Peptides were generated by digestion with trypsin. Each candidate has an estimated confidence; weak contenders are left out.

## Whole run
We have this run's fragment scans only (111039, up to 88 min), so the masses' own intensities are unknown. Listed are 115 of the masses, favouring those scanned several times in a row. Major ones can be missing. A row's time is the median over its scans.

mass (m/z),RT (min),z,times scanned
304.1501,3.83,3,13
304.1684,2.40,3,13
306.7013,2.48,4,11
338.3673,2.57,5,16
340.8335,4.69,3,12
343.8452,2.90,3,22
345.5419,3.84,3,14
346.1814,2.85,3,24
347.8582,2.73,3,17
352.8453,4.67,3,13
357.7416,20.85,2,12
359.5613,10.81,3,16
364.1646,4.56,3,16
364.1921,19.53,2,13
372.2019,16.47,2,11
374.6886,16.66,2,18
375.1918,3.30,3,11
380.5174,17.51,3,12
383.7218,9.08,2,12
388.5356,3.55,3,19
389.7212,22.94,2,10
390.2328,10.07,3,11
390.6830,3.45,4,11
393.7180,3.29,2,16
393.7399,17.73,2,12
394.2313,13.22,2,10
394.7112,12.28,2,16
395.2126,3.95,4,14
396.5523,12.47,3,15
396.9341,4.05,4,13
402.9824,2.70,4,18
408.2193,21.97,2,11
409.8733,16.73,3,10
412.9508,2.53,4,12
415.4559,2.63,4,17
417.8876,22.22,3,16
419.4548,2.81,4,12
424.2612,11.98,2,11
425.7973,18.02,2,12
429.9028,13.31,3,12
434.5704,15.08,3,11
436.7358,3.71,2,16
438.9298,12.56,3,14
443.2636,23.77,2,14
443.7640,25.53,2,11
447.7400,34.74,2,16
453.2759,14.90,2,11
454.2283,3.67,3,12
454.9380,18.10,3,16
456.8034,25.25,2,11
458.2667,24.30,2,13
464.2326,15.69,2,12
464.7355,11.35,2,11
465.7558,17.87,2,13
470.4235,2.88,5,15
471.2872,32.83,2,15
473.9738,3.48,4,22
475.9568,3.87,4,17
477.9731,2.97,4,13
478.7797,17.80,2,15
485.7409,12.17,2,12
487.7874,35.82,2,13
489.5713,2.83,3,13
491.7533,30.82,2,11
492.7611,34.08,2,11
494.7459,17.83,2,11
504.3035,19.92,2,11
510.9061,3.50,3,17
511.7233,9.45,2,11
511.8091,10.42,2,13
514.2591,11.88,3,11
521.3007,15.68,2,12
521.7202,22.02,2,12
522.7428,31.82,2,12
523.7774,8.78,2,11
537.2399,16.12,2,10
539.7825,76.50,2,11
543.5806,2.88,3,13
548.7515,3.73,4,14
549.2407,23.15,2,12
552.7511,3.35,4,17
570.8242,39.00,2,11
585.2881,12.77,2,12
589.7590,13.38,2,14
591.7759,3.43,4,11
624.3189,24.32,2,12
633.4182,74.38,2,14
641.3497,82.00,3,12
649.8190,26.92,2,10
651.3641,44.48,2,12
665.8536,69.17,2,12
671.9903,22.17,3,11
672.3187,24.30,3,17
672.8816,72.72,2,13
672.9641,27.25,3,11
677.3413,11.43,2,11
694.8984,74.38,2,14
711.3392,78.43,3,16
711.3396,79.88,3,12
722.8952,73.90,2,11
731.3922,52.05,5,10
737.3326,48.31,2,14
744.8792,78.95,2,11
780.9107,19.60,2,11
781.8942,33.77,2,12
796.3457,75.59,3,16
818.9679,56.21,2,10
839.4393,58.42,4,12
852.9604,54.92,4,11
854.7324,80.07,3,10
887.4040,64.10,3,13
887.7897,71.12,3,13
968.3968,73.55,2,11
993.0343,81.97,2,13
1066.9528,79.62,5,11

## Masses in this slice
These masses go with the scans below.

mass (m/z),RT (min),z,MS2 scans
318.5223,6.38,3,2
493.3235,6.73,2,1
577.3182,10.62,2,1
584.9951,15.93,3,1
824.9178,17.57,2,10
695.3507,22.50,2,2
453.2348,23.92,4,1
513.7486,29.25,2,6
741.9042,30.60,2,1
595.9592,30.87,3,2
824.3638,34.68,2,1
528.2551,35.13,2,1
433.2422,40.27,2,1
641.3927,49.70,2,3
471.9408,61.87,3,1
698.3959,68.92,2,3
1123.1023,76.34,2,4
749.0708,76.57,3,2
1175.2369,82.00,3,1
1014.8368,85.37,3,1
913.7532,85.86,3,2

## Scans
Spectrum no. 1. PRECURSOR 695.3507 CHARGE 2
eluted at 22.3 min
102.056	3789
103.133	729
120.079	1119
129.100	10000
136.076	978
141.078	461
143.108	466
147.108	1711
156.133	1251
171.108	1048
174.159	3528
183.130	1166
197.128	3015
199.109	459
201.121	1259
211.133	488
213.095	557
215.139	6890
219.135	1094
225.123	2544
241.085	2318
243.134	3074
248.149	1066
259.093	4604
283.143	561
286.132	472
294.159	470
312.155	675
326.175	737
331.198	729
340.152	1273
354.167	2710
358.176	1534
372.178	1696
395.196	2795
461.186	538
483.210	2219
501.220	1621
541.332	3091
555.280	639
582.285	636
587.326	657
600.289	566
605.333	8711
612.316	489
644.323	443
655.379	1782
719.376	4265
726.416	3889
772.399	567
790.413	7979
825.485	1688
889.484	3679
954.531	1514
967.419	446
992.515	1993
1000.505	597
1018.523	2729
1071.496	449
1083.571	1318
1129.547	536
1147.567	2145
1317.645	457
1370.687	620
Ion assignments: [(395.196, "y3 +M[Oxidation]TK"), (605.333, "y5 +PI"), (719.376, "y6 +N"), (790.413, "y7 +A"), (889.484, "y8 +V"), (1018.523, "y9 +E"), (1147.567, "y10 +E"), (243.134, "b2 +EL"), (372.178, "b3 +E"), (501.220, "b4 +E"), (600.289, "b5 +V"), (331.198, "y3-CH4SO"), (541.332, "y5-CH4SO"), (587.326, "y5-H2O"), (655.379, "y6-CH4SO"), (726.416, "y7-CH4SO"), (772.399, "y7-H2O"), (825.485, "y8-CH4SO"), (954.531, "y9-CH4SO"), (1000.505, "y9-H2O"), (1083.571, "y10-CH4SO"), (1129.547, "y10-H2O"), (225.123, "b2-H2O"), (354.167, "b3-H2O"), (483.210, "b4-H2O"), (102.056, "a1"), (215.139, "a2"), (259.093, "int(EE)")]
Candidate: ELEEVANPIM[Oxidation]TK
Confidence in the match: very high

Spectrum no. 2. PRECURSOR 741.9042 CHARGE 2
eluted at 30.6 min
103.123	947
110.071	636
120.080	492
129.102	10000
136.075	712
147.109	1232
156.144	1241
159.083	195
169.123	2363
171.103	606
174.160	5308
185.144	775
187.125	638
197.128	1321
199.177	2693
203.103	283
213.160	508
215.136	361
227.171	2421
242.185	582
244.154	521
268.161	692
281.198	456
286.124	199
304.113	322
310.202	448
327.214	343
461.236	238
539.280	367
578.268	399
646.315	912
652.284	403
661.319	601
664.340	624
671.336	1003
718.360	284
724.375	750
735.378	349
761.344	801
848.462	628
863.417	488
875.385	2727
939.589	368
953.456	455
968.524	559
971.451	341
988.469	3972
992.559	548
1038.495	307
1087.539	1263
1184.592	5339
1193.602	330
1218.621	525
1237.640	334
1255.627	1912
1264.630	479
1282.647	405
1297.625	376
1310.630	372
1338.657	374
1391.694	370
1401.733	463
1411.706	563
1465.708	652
Ion assignments: no assignments
Candidate: none found
Seems to contain ions of: LIAPVLNDANANEK [z=2] - y4 461.236, y6 646.315, y7 761.344, y8 875.385, y9 988.469, y10 1087.539, y11 1184.592, y12 1255.627

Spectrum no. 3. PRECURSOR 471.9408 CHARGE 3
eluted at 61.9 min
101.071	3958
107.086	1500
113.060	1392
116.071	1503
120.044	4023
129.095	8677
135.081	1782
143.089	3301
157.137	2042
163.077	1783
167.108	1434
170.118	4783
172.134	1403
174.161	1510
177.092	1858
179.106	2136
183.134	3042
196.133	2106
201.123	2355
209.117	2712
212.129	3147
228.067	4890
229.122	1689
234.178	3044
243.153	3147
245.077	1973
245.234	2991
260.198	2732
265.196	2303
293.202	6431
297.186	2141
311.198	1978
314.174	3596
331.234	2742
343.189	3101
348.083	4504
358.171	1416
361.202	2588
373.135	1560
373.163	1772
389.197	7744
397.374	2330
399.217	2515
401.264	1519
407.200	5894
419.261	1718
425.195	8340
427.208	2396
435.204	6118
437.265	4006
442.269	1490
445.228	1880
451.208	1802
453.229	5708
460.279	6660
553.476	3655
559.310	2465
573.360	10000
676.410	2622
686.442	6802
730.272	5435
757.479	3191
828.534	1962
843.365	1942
Ion assignments: [(260.198, "y2 +LK"), (331.234, "y3 +A"), (460.279, "y4 +E"), (573.360, "y5 +I"), (686.442, "y6 +L"), (757.479, "y7 +A"), (828.534, "y8 +A"), (442.269, "y4-H2O"), (101.071, "a2")]
Candidate: GAVIDEAALIEALK with an M+1 precursor
Confidence in the match: very high

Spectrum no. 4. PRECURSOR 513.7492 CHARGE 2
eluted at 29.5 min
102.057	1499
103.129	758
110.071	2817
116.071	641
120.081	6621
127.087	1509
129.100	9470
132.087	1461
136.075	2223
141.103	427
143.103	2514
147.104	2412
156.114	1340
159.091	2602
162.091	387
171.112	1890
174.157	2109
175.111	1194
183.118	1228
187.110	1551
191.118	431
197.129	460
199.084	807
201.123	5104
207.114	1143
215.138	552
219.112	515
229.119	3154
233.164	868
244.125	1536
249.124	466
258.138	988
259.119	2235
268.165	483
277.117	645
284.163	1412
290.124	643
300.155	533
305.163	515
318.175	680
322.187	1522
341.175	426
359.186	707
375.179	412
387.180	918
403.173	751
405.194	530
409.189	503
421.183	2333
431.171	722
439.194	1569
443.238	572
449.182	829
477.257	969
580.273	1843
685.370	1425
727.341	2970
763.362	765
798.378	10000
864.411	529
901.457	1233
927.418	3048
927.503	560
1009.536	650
Ion assignments: [(322.187, "y2 +FR"), (580.273, "y4 +EE"), (727.341, "y5 +F"), (798.378, "y6 +A"), (927.418, "y7 +E"), (229.119, "b2 +VE"), (300.155, "b3 +A"), (305.163, "y2-NH3"), (201.123, "a2"), (120.081, "imm(F)")]
Candidate: VEAFEEFR
Confidence in the match: very high

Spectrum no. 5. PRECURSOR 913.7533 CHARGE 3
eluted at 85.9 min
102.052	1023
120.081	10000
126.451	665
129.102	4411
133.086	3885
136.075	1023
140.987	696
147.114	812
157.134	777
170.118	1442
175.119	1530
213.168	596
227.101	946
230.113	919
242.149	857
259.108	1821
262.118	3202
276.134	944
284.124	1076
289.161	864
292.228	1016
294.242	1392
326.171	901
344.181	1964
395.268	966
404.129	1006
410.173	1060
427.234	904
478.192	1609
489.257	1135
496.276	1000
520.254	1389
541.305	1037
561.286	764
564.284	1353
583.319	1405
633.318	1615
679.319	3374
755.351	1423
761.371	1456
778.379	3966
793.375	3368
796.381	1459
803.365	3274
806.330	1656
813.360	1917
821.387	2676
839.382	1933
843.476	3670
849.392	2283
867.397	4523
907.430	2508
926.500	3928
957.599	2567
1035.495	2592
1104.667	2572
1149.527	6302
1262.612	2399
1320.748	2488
Ion assignments: [(175.119, "y1 +R"), (289.161, "y2 +N"), (564.284, "y4 +QF"), (679.319, "y5 +D"), (778.379, "y6 +V"), (907.430, "y7 +E"), (1035.495, "y8 +Q"), (1149.527, "y9 +N"), (1262.612, "y10 +I"), (478.192, "b4"), (761.371, "y6-NH3"), (259.108, "b2-H2O"), (410.173, "int(FFD)"), (520.254, "int(PFFQ)"), (120.081, "imm(F)")]
Candidate: [Acetyl]-SFNSPFFQFFDAINQEVDQFNR
Confidence in the match: high

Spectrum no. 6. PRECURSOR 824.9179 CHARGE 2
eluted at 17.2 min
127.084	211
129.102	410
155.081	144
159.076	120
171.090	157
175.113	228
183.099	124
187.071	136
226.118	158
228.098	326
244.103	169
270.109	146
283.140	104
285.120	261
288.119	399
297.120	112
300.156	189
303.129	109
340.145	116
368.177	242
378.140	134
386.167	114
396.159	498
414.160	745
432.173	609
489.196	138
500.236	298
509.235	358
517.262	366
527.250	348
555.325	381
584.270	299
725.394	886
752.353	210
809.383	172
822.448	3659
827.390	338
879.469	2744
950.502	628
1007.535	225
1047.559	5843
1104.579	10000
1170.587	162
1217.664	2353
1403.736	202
Ion assignments: no assignments
Candidate: unidentified

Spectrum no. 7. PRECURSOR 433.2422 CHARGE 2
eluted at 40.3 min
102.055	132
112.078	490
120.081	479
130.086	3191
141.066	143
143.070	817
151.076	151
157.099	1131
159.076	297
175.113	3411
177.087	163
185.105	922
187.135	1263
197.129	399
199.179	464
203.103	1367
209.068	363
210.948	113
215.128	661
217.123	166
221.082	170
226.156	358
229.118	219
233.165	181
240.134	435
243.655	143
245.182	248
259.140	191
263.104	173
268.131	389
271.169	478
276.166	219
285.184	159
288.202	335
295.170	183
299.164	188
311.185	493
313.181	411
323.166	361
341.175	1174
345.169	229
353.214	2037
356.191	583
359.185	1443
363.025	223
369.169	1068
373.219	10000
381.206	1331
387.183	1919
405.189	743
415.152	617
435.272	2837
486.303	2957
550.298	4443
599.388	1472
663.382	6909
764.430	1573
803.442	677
Ion assignments: [(288.202, "y2 +LR"), (435.272, "y3 +F"), (550.298, "y4 +D"), (663.382, "y5 +L"), (764.430, "y6 +T"), (203.103, "b2 +TT"), (120.081, "imm(F)")]
Candidate: TTLDFLR
Confidence in the match: high

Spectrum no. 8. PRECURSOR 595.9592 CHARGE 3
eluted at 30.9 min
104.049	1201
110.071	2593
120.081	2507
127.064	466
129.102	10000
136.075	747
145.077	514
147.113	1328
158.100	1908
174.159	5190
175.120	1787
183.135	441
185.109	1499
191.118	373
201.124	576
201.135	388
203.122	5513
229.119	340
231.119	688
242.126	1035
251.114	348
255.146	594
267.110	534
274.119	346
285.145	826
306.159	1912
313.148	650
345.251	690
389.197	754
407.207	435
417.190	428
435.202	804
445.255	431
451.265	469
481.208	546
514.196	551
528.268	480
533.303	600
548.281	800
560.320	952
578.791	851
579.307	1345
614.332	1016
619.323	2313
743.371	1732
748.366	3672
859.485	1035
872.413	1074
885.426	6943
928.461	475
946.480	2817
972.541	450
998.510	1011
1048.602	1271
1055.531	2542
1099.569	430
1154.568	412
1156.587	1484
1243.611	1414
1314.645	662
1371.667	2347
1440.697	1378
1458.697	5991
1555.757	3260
Ion assignments: [(175.120, "y1 +R"), (306.159, "y2 +M"), (435.202, "y3 +E"), (548.281, "y4 +L"), (619.323, "y5 +A"), (748.366, "y6 +E"), (885.426, "y7 +H"), (998.510, "y8 +I"), (1055.531, "y9 +G"), (528.268, "y9++"), (1156.587, "y10 +T"), (578.791, "y10++"), (1243.611, "y11 +S"), (1314.645, "y12 +A"), (1371.667, "y13 +G"), (1458.697, "y14 +S"), (1555.757, "y15 +P"), (231.119, "b2 +MV"), (417.190, "y3-H2O"), (1440.697, "y14-H2O"), (203.122, "a2"), (267.110, "int(HE)"), (313.148, "int(PSGA)"), (110.071, "imm(H)")]
Candidate: MVPSGASTGIHEALEMR
Confidence in the match: very high

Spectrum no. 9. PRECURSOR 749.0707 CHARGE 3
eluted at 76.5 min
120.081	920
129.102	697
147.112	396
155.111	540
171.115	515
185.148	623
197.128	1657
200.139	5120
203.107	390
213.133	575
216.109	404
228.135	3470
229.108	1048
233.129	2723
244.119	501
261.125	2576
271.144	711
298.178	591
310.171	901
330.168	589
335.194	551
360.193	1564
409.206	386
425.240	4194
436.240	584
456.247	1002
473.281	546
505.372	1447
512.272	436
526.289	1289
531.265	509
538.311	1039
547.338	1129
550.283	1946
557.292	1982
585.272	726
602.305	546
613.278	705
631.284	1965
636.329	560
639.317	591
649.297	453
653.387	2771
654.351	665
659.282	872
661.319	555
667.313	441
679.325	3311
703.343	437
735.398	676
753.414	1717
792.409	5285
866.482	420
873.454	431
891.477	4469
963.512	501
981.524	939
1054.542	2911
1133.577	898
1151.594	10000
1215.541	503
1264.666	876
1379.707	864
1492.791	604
Ion assignments: [(147.112, "y1 +K"), (335.194, "y3 +TS"), (436.240, "y4 +T"), (550.283, "y5 +N"), (679.325, "y6 +E"), (792.409, "y7 +I"), (891.477, "y8 +V"), (1054.542, "y9 +Y"), (1151.594, "y10 +P"), (1264.666, "y11 +L"), (1379.707, "y12 +D"), (1492.791, "y13 +I"), (228.135, "b2 +NL"), (456.247, "b4 +VE"), (557.292, "b5 +T"), (654.351, "b6 +P"), (753.414, "b7 +V"), (981.524, "b9 +ID"), (129.102, "y1-H2O"), (661.319, "y6-H2O"), (1133.577, "y10-H2O"), (636.329, "b6-H2O"), (735.398, "b7-H2O"), (963.512, "b9-H2O"), (200.139, "a2"), (197.128, "int(PV)"), (233.129, "int(PY-CO)"), (261.125, "int(PY)"), (298.178, "int(TPV)"), (330.168, "int(VET)"), (360.193, "int(PYV)"), (425.240, "int(PVID)")]
Candidate: NLVETPVIDLPYVIENTTSK
Confidence in the match: very high

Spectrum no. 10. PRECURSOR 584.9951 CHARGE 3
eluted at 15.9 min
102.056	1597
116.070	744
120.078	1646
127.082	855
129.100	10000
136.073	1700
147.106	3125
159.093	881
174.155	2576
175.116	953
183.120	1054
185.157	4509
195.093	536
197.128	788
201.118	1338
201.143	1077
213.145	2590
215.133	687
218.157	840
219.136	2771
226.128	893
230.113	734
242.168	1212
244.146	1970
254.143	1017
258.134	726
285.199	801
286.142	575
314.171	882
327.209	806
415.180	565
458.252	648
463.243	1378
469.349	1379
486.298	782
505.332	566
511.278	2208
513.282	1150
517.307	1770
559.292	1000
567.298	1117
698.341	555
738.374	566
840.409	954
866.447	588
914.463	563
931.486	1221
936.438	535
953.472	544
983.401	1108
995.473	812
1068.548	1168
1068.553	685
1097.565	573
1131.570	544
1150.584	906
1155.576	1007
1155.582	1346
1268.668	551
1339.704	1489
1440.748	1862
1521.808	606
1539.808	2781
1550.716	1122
Ion assignments: [(931.486, "y9"), (1068.548, "y10 +H"), (1155.576, "y11 +S"), (1268.668, "y12 +I"), (1339.704, "y13 +A"), (1440.748, "y14 +T"), (1539.808, "y15 +V"), (914.463, "y9-NH3"), (1521.808, "y15-H2O"), (102.056, "imm(E)")]
Candidate: IVVTAISHQQGGLTEAK with an M+1 precursor
Confidence in the match: high

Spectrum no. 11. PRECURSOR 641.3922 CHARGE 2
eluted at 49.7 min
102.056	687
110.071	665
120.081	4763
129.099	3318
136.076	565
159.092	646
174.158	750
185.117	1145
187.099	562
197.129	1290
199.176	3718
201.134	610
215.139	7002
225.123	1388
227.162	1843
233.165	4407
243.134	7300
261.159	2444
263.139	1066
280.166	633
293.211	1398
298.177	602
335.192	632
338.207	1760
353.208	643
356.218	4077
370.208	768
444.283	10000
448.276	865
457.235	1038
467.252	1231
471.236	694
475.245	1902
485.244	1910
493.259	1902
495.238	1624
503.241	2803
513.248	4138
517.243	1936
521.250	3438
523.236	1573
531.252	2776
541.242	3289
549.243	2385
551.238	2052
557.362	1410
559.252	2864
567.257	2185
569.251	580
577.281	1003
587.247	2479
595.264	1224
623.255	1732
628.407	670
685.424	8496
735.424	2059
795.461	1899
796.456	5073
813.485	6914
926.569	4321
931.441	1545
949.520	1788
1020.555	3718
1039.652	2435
Ion assignments: [(444.283, "y4"), (557.362, "y5 +L"), (628.407, "y6 +A"), (685.424, "y7 +G"), (813.485, "y8 +Q"), (926.569, "y9 +I"), (1039.652, "y10 +L"), (243.134, "b2 +EI"), (356.218, "b3 +L"), (796.456, "y8-NH3"), (225.123, "b2-H2O"), (338.207, "b3-H2O"), (102.056, "a1"), (215.139, "a2"), (280.166, "int(LPS-H2O)"), (298.177, "int(LPS)"), (370.208, "int(IQGA)")]
Candidate: EILIQGALPSIK
Confidence in the match: very high

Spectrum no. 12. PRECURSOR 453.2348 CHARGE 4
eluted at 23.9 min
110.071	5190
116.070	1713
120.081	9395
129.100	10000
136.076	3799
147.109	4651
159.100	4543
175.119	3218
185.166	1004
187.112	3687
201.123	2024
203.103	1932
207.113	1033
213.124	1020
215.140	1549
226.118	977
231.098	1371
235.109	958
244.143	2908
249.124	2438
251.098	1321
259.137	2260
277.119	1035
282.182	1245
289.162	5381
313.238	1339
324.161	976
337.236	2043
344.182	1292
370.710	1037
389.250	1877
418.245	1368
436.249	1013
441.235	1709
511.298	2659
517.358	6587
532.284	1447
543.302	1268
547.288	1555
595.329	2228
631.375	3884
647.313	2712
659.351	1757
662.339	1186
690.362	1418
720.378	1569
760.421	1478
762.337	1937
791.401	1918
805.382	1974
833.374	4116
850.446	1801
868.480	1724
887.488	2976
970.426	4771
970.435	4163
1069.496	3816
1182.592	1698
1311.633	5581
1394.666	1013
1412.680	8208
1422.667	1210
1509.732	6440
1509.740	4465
Ion assignments: [(175.119, "y1 +R"), (289.162, "y2 +N"), (532.284, "y4 +KD"), (647.313, "y5 +D"), (324.161, "y5++"), (762.337, "y6 +D"), (833.374, "y7 +A"), (970.435, "y8 +H"), (1069.496, "y9 +V"), (1182.592, "y10 +L"), (1311.633, "y11 +E"), (1412.680, "y12 +T"), (1509.732, "y13 +P"), (1394.666, "y12-H2O"), (282.182, "b3-H2O"), (344.182, "int(TEL)"), (441.235, "int(LPTE)"), (110.071, "imm(H)")]
Candidate: VSLPTELVHADDKDNR with an M+1 precursor
Confidence in the match: very high

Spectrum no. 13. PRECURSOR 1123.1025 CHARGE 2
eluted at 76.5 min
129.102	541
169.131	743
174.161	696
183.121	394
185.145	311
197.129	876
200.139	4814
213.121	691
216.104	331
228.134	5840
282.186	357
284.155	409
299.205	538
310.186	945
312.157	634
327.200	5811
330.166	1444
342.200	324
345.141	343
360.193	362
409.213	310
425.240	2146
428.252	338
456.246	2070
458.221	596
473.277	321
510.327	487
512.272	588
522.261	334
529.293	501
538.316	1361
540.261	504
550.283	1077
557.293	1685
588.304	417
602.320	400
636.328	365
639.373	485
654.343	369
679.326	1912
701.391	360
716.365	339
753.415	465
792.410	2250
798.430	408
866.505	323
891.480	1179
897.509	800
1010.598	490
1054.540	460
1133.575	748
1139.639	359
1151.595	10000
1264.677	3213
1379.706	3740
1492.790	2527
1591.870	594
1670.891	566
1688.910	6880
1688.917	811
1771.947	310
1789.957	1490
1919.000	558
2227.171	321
The same neutral mass as scan 9, in a different charge state and at about the same time. The peaks in common include scan 9's y6, y7, y8, y9, y10, y11, y12 and y13.
Ion assignments: [(550.283, "y5"), (679.326, "y6 +E"), (792.410, "y7 +I"), (891.480, "y8 +V"), (1054.540, "y9 +Y"), (1151.595, "y10 +P"), (1264.677, "y11 +L"), (1379.706, "y12 +D"), (1492.790, "y13 +I"), (1591.870, "y14 +V"), (1688.910, "y15 +P"), (1789.957, "y16 +T"), (1919.000, "y17 +E"), (228.134, "b2 +NL"), (327.200, "b3 +V"), (456.246, "b4 +E"), (557.293, "b5 +T"), (654.343, "b6 +P"), (753.415, "b7 +V"), (866.505, "b8 +I"), (129.102, "y1-H2O"), (1133.575, "y10-H2O"), (1670.891, "y15-H2O"), (1771.947, "y16-H2O"), (540.261, "b5-NH3"), (200.139, "a2"), (299.205, "a3"), (428.252, "a4"), (197.129, "int(PV)"), (312.157, "int(VET-H2O)"), (330.166, "int(VET)"), (342.200, "int(LVE)"), (345.141, "int(ENT)"), (360.193, "int(PYV)"), (425.240, "int(PVID)"), (458.221, "int(IENT)"), (473.277, "int(LPYV)"), (602.320, "int(PYVIE)"), (716.365, "int(PYVIEN)")]
Candidate: NLVETPVIDLPYVIENTTSK
Confidence in the match: very high

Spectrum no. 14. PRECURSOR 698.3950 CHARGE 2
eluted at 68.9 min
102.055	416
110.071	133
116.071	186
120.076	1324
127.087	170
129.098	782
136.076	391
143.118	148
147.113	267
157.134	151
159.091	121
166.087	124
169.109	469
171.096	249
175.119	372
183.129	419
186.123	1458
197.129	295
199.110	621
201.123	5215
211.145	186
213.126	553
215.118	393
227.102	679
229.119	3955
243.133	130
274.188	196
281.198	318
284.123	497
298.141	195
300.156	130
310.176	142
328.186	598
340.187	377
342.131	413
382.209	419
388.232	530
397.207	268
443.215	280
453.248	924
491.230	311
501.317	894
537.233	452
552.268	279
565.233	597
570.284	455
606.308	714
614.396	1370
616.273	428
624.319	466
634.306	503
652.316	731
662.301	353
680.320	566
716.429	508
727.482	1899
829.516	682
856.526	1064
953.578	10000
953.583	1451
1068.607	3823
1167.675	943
Ion assignments: [(175.119, "y1 +R"), (274.188, "y2 +V"), (388.232, "y3 +N"), (501.317, "y4 +L"), (614.396, "y5 +L"), (727.482, "y6 +L"), (856.526, "y7 +E"), (953.578, "y8 +P"), (1068.607, "y9 +D"), (1167.675, "y10 +V"), (229.119, "b2 +DL"), (328.186, "b3 +V"), (443.215, "b4 +D"), (310.176, "b3-H2O"), (201.123, "a2"), (199.110, "int(PE-CO)"), (227.102, "int(PE)"), (243.133, "int(EL)"), (340.187, "int(PEL)"), (342.131, "int(DPE)"), (102.055, "imm(E)")]
Candidate: DLVDPELLLNVR
Confidence in the match: very high

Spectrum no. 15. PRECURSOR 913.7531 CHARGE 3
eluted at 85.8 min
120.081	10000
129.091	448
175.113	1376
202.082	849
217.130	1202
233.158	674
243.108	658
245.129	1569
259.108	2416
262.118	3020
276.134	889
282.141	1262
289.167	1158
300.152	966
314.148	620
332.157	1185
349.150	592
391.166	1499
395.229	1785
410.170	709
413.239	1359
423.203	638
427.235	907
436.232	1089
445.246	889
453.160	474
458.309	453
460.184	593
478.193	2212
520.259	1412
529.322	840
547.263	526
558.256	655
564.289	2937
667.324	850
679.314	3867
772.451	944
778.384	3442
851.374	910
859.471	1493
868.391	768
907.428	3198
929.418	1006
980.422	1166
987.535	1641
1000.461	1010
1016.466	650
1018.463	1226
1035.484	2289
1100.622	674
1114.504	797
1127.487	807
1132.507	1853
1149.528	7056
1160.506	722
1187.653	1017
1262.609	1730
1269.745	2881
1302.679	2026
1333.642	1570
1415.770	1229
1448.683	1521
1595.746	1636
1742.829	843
The same precursor as scan 5 and at about the same time. Shared peaks include scan 5's y2, y4, y5, y6, y7, y8, y9 and y10.
Ion assignments: [(289.167, "y2 +NR"), (436.232, "y3 +F"), (564.289, "y4 +Q"), (679.314, "y5 +D"), (778.384, "y6 +V"), (907.428, "y7 +E"), (1035.484, "y8 +Q"), (1149.528, "y9 +N"), (1262.609, "y10 +I"), (1333.642, "y11 +A"), (667.324, "y11++"), (1448.683, "y12 +D"), (1595.746, "y13 +F"), (1742.829, "y14 +F"), (391.166, "b3 +[Acetyl]-SFN"), (478.193, "b4 +S"), (547.263, "y4-NH3"), (1018.463, "y8-NH3"), (1132.507, "y9-NH3"), (1000.461, "y16-H2O++"), (259.108, "b2-H2O"), (460.184, "b4-H2O"), (851.374, "b7-H2O"), (980.422, "b8-NH3"), (1127.487, "b9-NH3"), (202.082, "int(NS)"), (243.108, "int(NQ)"), (245.129, "int(PF)"), (262.118, "int(FN)"), (276.134, "int(FQ)"), (349.150, "int(FNS)"), (410.170, "int(FFD)"), (423.203, "int(FFQ)"), (520.259, "int(PFFQ)"), (120.081, "imm(F)")]
Candidate: [Acetyl]-SFNSPFFQFFDAINQEVDQFNR
Confidence in the match: very high

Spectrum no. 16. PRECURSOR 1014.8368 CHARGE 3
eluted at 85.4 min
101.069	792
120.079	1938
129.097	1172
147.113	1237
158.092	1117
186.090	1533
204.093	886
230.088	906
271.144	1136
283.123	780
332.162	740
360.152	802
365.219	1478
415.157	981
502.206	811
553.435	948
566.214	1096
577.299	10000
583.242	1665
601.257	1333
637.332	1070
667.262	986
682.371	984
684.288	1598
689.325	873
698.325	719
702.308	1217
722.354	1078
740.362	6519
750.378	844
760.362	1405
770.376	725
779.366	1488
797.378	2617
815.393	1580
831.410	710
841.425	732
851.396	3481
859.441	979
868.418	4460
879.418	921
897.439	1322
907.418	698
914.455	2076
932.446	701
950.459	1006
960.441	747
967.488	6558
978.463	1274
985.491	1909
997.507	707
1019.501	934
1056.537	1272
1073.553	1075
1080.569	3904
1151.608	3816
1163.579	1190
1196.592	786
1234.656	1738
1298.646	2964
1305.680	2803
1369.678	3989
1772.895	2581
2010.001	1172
Ion assignments: [(147.113, "y1 +K"), (365.219, "y3 +FA"), (577.299, "y5 +PD"), (740.362, "y6 +Y"), (868.418, "y7 +Q"), (967.488, "y8 +V"), (1080.569, "y9 +L"), (1151.608, "y10 +A"), (1298.646, "y11 +M[Oxidation]"), (1369.678, "y12 +A"), (186.090, "b2 +NA"), (415.157, "b4 +ND"), (601.257, "b6 +SV"), (702.308, "b7 +T"), (815.393, "b8 +I"), (914.455, "b9 +V"), (985.491, "b10 +A"), (1056.537, "b11 +A"), (722.354, "y6-H2O"), (851.396, "y7-NH3"), (950.459, "y8-NH3"), (1305.680, "y25-H2O++"), (583.242, "b6-H2O"), (684.288, "b7-H2O"), (797.378, "b8-H2O"), (897.439, "b9-NH3"), (1196.592, "b13-H2O"), (158.092, "a2"), (332.162, "int(LAM[Oxidation])"), (120.079, "imm(F)")]
Candidate: NANDSVTIVAAGTMTNLAM[Oxidation]ALVQYPDFAK
Confidence in the match: very high

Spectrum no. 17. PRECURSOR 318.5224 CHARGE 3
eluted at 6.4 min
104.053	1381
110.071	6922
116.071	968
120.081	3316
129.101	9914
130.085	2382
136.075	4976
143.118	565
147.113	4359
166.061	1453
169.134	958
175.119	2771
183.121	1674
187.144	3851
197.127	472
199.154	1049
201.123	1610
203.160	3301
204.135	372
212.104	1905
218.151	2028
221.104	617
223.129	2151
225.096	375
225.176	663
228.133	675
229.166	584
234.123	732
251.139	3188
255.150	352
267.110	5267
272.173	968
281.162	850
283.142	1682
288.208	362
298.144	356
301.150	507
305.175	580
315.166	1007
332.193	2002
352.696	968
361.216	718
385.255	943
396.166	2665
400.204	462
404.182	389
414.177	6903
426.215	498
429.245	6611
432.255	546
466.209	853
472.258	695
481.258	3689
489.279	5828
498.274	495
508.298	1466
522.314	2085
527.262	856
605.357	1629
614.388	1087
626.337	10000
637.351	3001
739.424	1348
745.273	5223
Ion assignments: [(175.119, "y1 +R"), (361.216, "y3 +SV"), (432.255, "y4 +A"), (489.279, "y5 +G"), (626.337, "y6 +H"), (739.424, "y7 +L"), (522.314, "b5"), (472.258, "y5-NH3"), (197.127, "b2-H2O"), (187.144, "a2"), (315.166, "int(GASV)"), (110.071, "imm(H)")]
Candidate: TLLHGASVR
Confidence in the match: very high

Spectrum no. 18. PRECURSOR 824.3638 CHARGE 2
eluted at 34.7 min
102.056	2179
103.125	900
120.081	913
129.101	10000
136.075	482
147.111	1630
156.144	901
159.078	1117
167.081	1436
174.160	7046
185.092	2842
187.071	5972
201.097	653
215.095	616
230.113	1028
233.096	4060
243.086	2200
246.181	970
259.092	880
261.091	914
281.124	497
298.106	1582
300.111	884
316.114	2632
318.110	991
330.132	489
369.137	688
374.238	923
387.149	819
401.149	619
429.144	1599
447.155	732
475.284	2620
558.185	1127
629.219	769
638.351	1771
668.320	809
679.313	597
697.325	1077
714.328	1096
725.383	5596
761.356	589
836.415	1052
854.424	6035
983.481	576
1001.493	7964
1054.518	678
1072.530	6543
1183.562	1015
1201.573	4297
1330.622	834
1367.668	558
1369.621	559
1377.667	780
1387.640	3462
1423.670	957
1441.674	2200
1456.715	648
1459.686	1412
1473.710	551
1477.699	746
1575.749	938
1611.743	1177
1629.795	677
Ion assignments: [(147.111, "y1 +K"), (246.181, "y2 +V"), (374.238, "y3 +Q"), (475.284, "y4 +T"), (638.351, "y5 +Y"), (725.383, "y6 +S"), (854.424, "y7 +E"), (1001.493, "y8 +F"), (1072.530, "y9 +A"), (1201.573, "y10 +E"), (1330.622, "y11 +E"), (1387.640, "y12 +G"), (261.091, "b2 +EM"), (318.110, "b3 +G"), (447.155, "b4 +E"), (129.101, "y1-H2O"), (836.415, "y7-H2O"), (983.481, "y8-H2O"), (1054.518, "y9-H2O"), (1183.562, "y10-H2O"), (1369.621, "y12-H2O"), (429.144, "b4-H2O"), (558.185, "b5-H2O"), (629.219, "b6-H2O"), (102.056, "a1"), (233.096, "a2"), (159.078, "int(GE-CO)"), (187.071, "int(GE)"), (230.113, "int(TQ)"), (259.092, "int(EE)"), (316.114, "int(GEE)"), (387.149, "int(GEEA)"), (120.081, "imm(F)"), (136.075, "imm(Y)")]
Candidate: EMGEEAFESYTQVK
Confidence in the match: very high

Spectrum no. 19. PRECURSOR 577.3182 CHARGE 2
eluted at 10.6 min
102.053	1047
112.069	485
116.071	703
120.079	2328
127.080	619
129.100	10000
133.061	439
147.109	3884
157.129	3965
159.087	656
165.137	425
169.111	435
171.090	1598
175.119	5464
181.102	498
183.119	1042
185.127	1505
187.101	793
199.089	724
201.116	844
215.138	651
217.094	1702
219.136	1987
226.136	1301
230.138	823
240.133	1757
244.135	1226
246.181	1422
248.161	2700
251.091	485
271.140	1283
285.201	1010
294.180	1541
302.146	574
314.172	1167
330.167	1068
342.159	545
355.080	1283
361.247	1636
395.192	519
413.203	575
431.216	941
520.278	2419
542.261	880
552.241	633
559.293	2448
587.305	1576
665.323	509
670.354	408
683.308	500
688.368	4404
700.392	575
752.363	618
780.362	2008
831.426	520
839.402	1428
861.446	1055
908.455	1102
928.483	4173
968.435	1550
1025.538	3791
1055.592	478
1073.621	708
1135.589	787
Ion assignments: [(246.181, "y2 +VK"), (587.305, "y5 +PED"), (700.392, "y6 +L"), (831.426, "y7 +M"), (928.483, "y8 +P"), (1025.538, "y9 +P"), (908.455, "b8")]
Candidate: KPPMLPEDVK
Confidence in the match: high

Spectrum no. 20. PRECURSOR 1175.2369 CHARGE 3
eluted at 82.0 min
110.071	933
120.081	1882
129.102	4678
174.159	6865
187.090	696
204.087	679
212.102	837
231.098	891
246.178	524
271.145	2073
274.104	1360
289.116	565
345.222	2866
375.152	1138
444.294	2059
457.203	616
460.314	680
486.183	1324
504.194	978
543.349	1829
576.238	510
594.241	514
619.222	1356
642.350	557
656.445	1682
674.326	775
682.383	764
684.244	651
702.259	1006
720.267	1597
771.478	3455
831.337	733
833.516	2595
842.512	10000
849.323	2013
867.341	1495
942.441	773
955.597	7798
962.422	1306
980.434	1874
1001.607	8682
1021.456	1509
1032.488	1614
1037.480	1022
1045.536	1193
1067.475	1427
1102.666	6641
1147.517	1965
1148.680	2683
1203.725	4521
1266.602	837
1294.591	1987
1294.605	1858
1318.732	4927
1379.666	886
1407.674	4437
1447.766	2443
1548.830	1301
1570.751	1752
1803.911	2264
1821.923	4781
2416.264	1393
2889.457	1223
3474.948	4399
Ion assignments: [(345.222, "y3 +GLR"), (444.294, "y4 +V"), (656.445, "y6 +LV"), (771.478, "y7 +D"), (842.512, "y8 +A"), (955.597, "y9 +I"), (1102.666, "y10 +F"), (1203.725, "y11 +T"), (1318.732, "y12 +D"), (1447.766, "y13 +E"), (1548.830, "y14 +T"), (1821.923, "y17 +SGE"), (1803.911, "y17-H2O"), (231.098, "int(ET)"), (274.104, "int(SGE)"), (375.152, "int(SGET)"), (110.071, "imm(H)"), (120.081, "imm(F)")]
Candidate: QDSFAANWGVM[Oxidation]VSHRSGETEDTFIADLVVGLR
Confidence in the match: high

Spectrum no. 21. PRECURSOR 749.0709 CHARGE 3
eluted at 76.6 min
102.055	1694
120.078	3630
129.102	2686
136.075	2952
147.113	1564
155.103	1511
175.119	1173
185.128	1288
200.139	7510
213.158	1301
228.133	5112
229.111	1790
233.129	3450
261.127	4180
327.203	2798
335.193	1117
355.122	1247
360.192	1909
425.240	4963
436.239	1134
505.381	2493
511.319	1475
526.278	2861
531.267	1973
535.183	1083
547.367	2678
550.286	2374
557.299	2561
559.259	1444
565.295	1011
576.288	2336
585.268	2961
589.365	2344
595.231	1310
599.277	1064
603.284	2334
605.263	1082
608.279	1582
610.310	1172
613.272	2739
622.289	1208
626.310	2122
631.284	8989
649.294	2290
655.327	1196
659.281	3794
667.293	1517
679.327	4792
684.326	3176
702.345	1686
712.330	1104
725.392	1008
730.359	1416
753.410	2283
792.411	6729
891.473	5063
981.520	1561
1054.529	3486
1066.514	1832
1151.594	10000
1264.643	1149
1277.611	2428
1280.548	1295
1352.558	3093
Same neutral mass as scan 13, at another charge and at about the same time. The peaks in common include that scan's b5, b7, y5, y6, y7, y8, y9 and y10.
Ion assignments: [(147.113, "y1 +K"), (335.193, "y3 +TS"), (436.239, "y4 +T"), (550.286, "y5 +N"), (679.327, "y6 +E"), (792.411, "y7 +I"), (891.473, "y8 +V"), (1054.529, "y9 +Y"), (1151.594, "y10 +P"), (228.133, "b2 +NL"), (327.203, "b3 +V"), (557.299, "b5 +ET"), (753.410, "b7 +PV"), (981.520, "b9 +ID"), (129.102, "y1-H2O"), (200.139, "a2"), (360.192, "int(PYV)"), (425.240, "int(PVID)"), (102.055, "imm(E)"), (136.075, "imm(Y)")]
Candidate: NLVETPVIDLPYVIENTTSK
Confidence in the match: very high

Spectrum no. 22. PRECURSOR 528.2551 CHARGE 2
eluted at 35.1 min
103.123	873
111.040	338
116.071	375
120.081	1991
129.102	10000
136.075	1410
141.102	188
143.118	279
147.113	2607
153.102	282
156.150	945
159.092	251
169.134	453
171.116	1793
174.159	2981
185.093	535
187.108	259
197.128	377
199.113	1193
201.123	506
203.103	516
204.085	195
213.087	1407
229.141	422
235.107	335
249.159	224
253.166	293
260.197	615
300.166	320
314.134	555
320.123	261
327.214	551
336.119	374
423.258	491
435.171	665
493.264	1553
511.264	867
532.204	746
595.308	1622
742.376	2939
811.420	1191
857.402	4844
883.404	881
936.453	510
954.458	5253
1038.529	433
Ion assignments: [(147.113, "y1 +K"), (260.197, "y2 +I"), (423.258, "y3 +Y"), (595.308, "y5 +GD"), (742.376, "y6 +F"), (857.402, "y7 +D"), (954.458, "y8 +P"), (314.134, "b3 +TPD"), (129.102, "y1-H2O"), (936.453, "y8-H2O"), (185.093, "int(PD-CO)"), (213.087, "int(PD)"), (320.123, "int(DFG)"), (336.119, "int(GDY)"), (532.204, "int(PDFGD)"), (120.081, "imm(F)"), (136.075, "imm(Y)")]
Candidate: TPDFGDYIK
Confidence in the match: very high

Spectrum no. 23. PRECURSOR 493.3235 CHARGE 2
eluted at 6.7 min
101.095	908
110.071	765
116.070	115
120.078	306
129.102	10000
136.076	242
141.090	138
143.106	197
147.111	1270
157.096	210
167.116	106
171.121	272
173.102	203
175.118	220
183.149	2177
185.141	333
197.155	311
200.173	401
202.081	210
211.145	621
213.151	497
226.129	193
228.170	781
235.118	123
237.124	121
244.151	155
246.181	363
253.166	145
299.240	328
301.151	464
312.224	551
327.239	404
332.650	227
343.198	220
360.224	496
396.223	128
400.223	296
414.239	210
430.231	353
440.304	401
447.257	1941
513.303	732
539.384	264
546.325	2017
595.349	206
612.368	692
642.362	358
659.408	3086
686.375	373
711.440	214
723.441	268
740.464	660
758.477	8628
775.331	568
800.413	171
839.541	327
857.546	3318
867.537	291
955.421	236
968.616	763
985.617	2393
Ion assignments: [(147.111, "y1 +K"), (246.181, "y2 +V"), (360.224, "y3 +N"), (447.257, "y4 +S"), (546.325, "y5 +V"), (659.408, "y6 +L"), (758.477, "y7 +V"), (857.546, "y8 +V"), (228.170, "b2 +KV"), (327.239, "b3 +V"), (740.464, "b7"), (839.541, "b8 +V"), (129.102, "y1-H2O"), (343.198, "y3-NH3"), (430.231, "y4-NH3"), (211.145, "b2-NH3"), (723.441, "b7-NH3"), (200.173, "a2"), (202.081, "int(SN)"), (301.151, "int(VSN)")]
Candidate: KVVLVSNVK
Confidence in the match: very high

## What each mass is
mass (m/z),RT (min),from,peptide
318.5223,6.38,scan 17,TLLHGASVR
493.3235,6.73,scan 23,KVVLVSNVK
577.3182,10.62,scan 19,KPPMLPEDVK
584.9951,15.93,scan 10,IVVTAISHQQGGLTEAK with an M+1 precursor
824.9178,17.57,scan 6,unknown
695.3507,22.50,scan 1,ELEEVANPIM[Oxidation]TK
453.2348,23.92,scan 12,VSLPTELVHADDKDNR with an M+1 precursor
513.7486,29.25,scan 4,VEAFEEFR
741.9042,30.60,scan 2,unknown
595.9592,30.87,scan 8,MVPSGASTGIHEALEMR
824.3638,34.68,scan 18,EMGEEAFESYTQVK
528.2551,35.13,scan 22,TPDFGDYIK
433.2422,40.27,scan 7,TTLDFLR
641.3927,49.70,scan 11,EILIQGALPSIK
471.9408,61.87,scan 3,GAVIDEAALIEALK with an M+1 precursor
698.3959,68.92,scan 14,DLVDPELLLNVR
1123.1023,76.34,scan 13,NLVETPVIDLPYVIENTTSK
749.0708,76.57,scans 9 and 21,NLVETPVIDLPYVIENTTSK
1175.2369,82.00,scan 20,QDSFAANWGVM[Oxidation]VSHRSGETEDTFIADLVVGLR
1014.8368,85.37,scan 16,NANDSVTIVAAGTMTNLAM[Oxidation]ALVQYPDFAK
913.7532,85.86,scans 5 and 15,[Acetyl]-SFNSPFFQFFDAINQEVDQFNR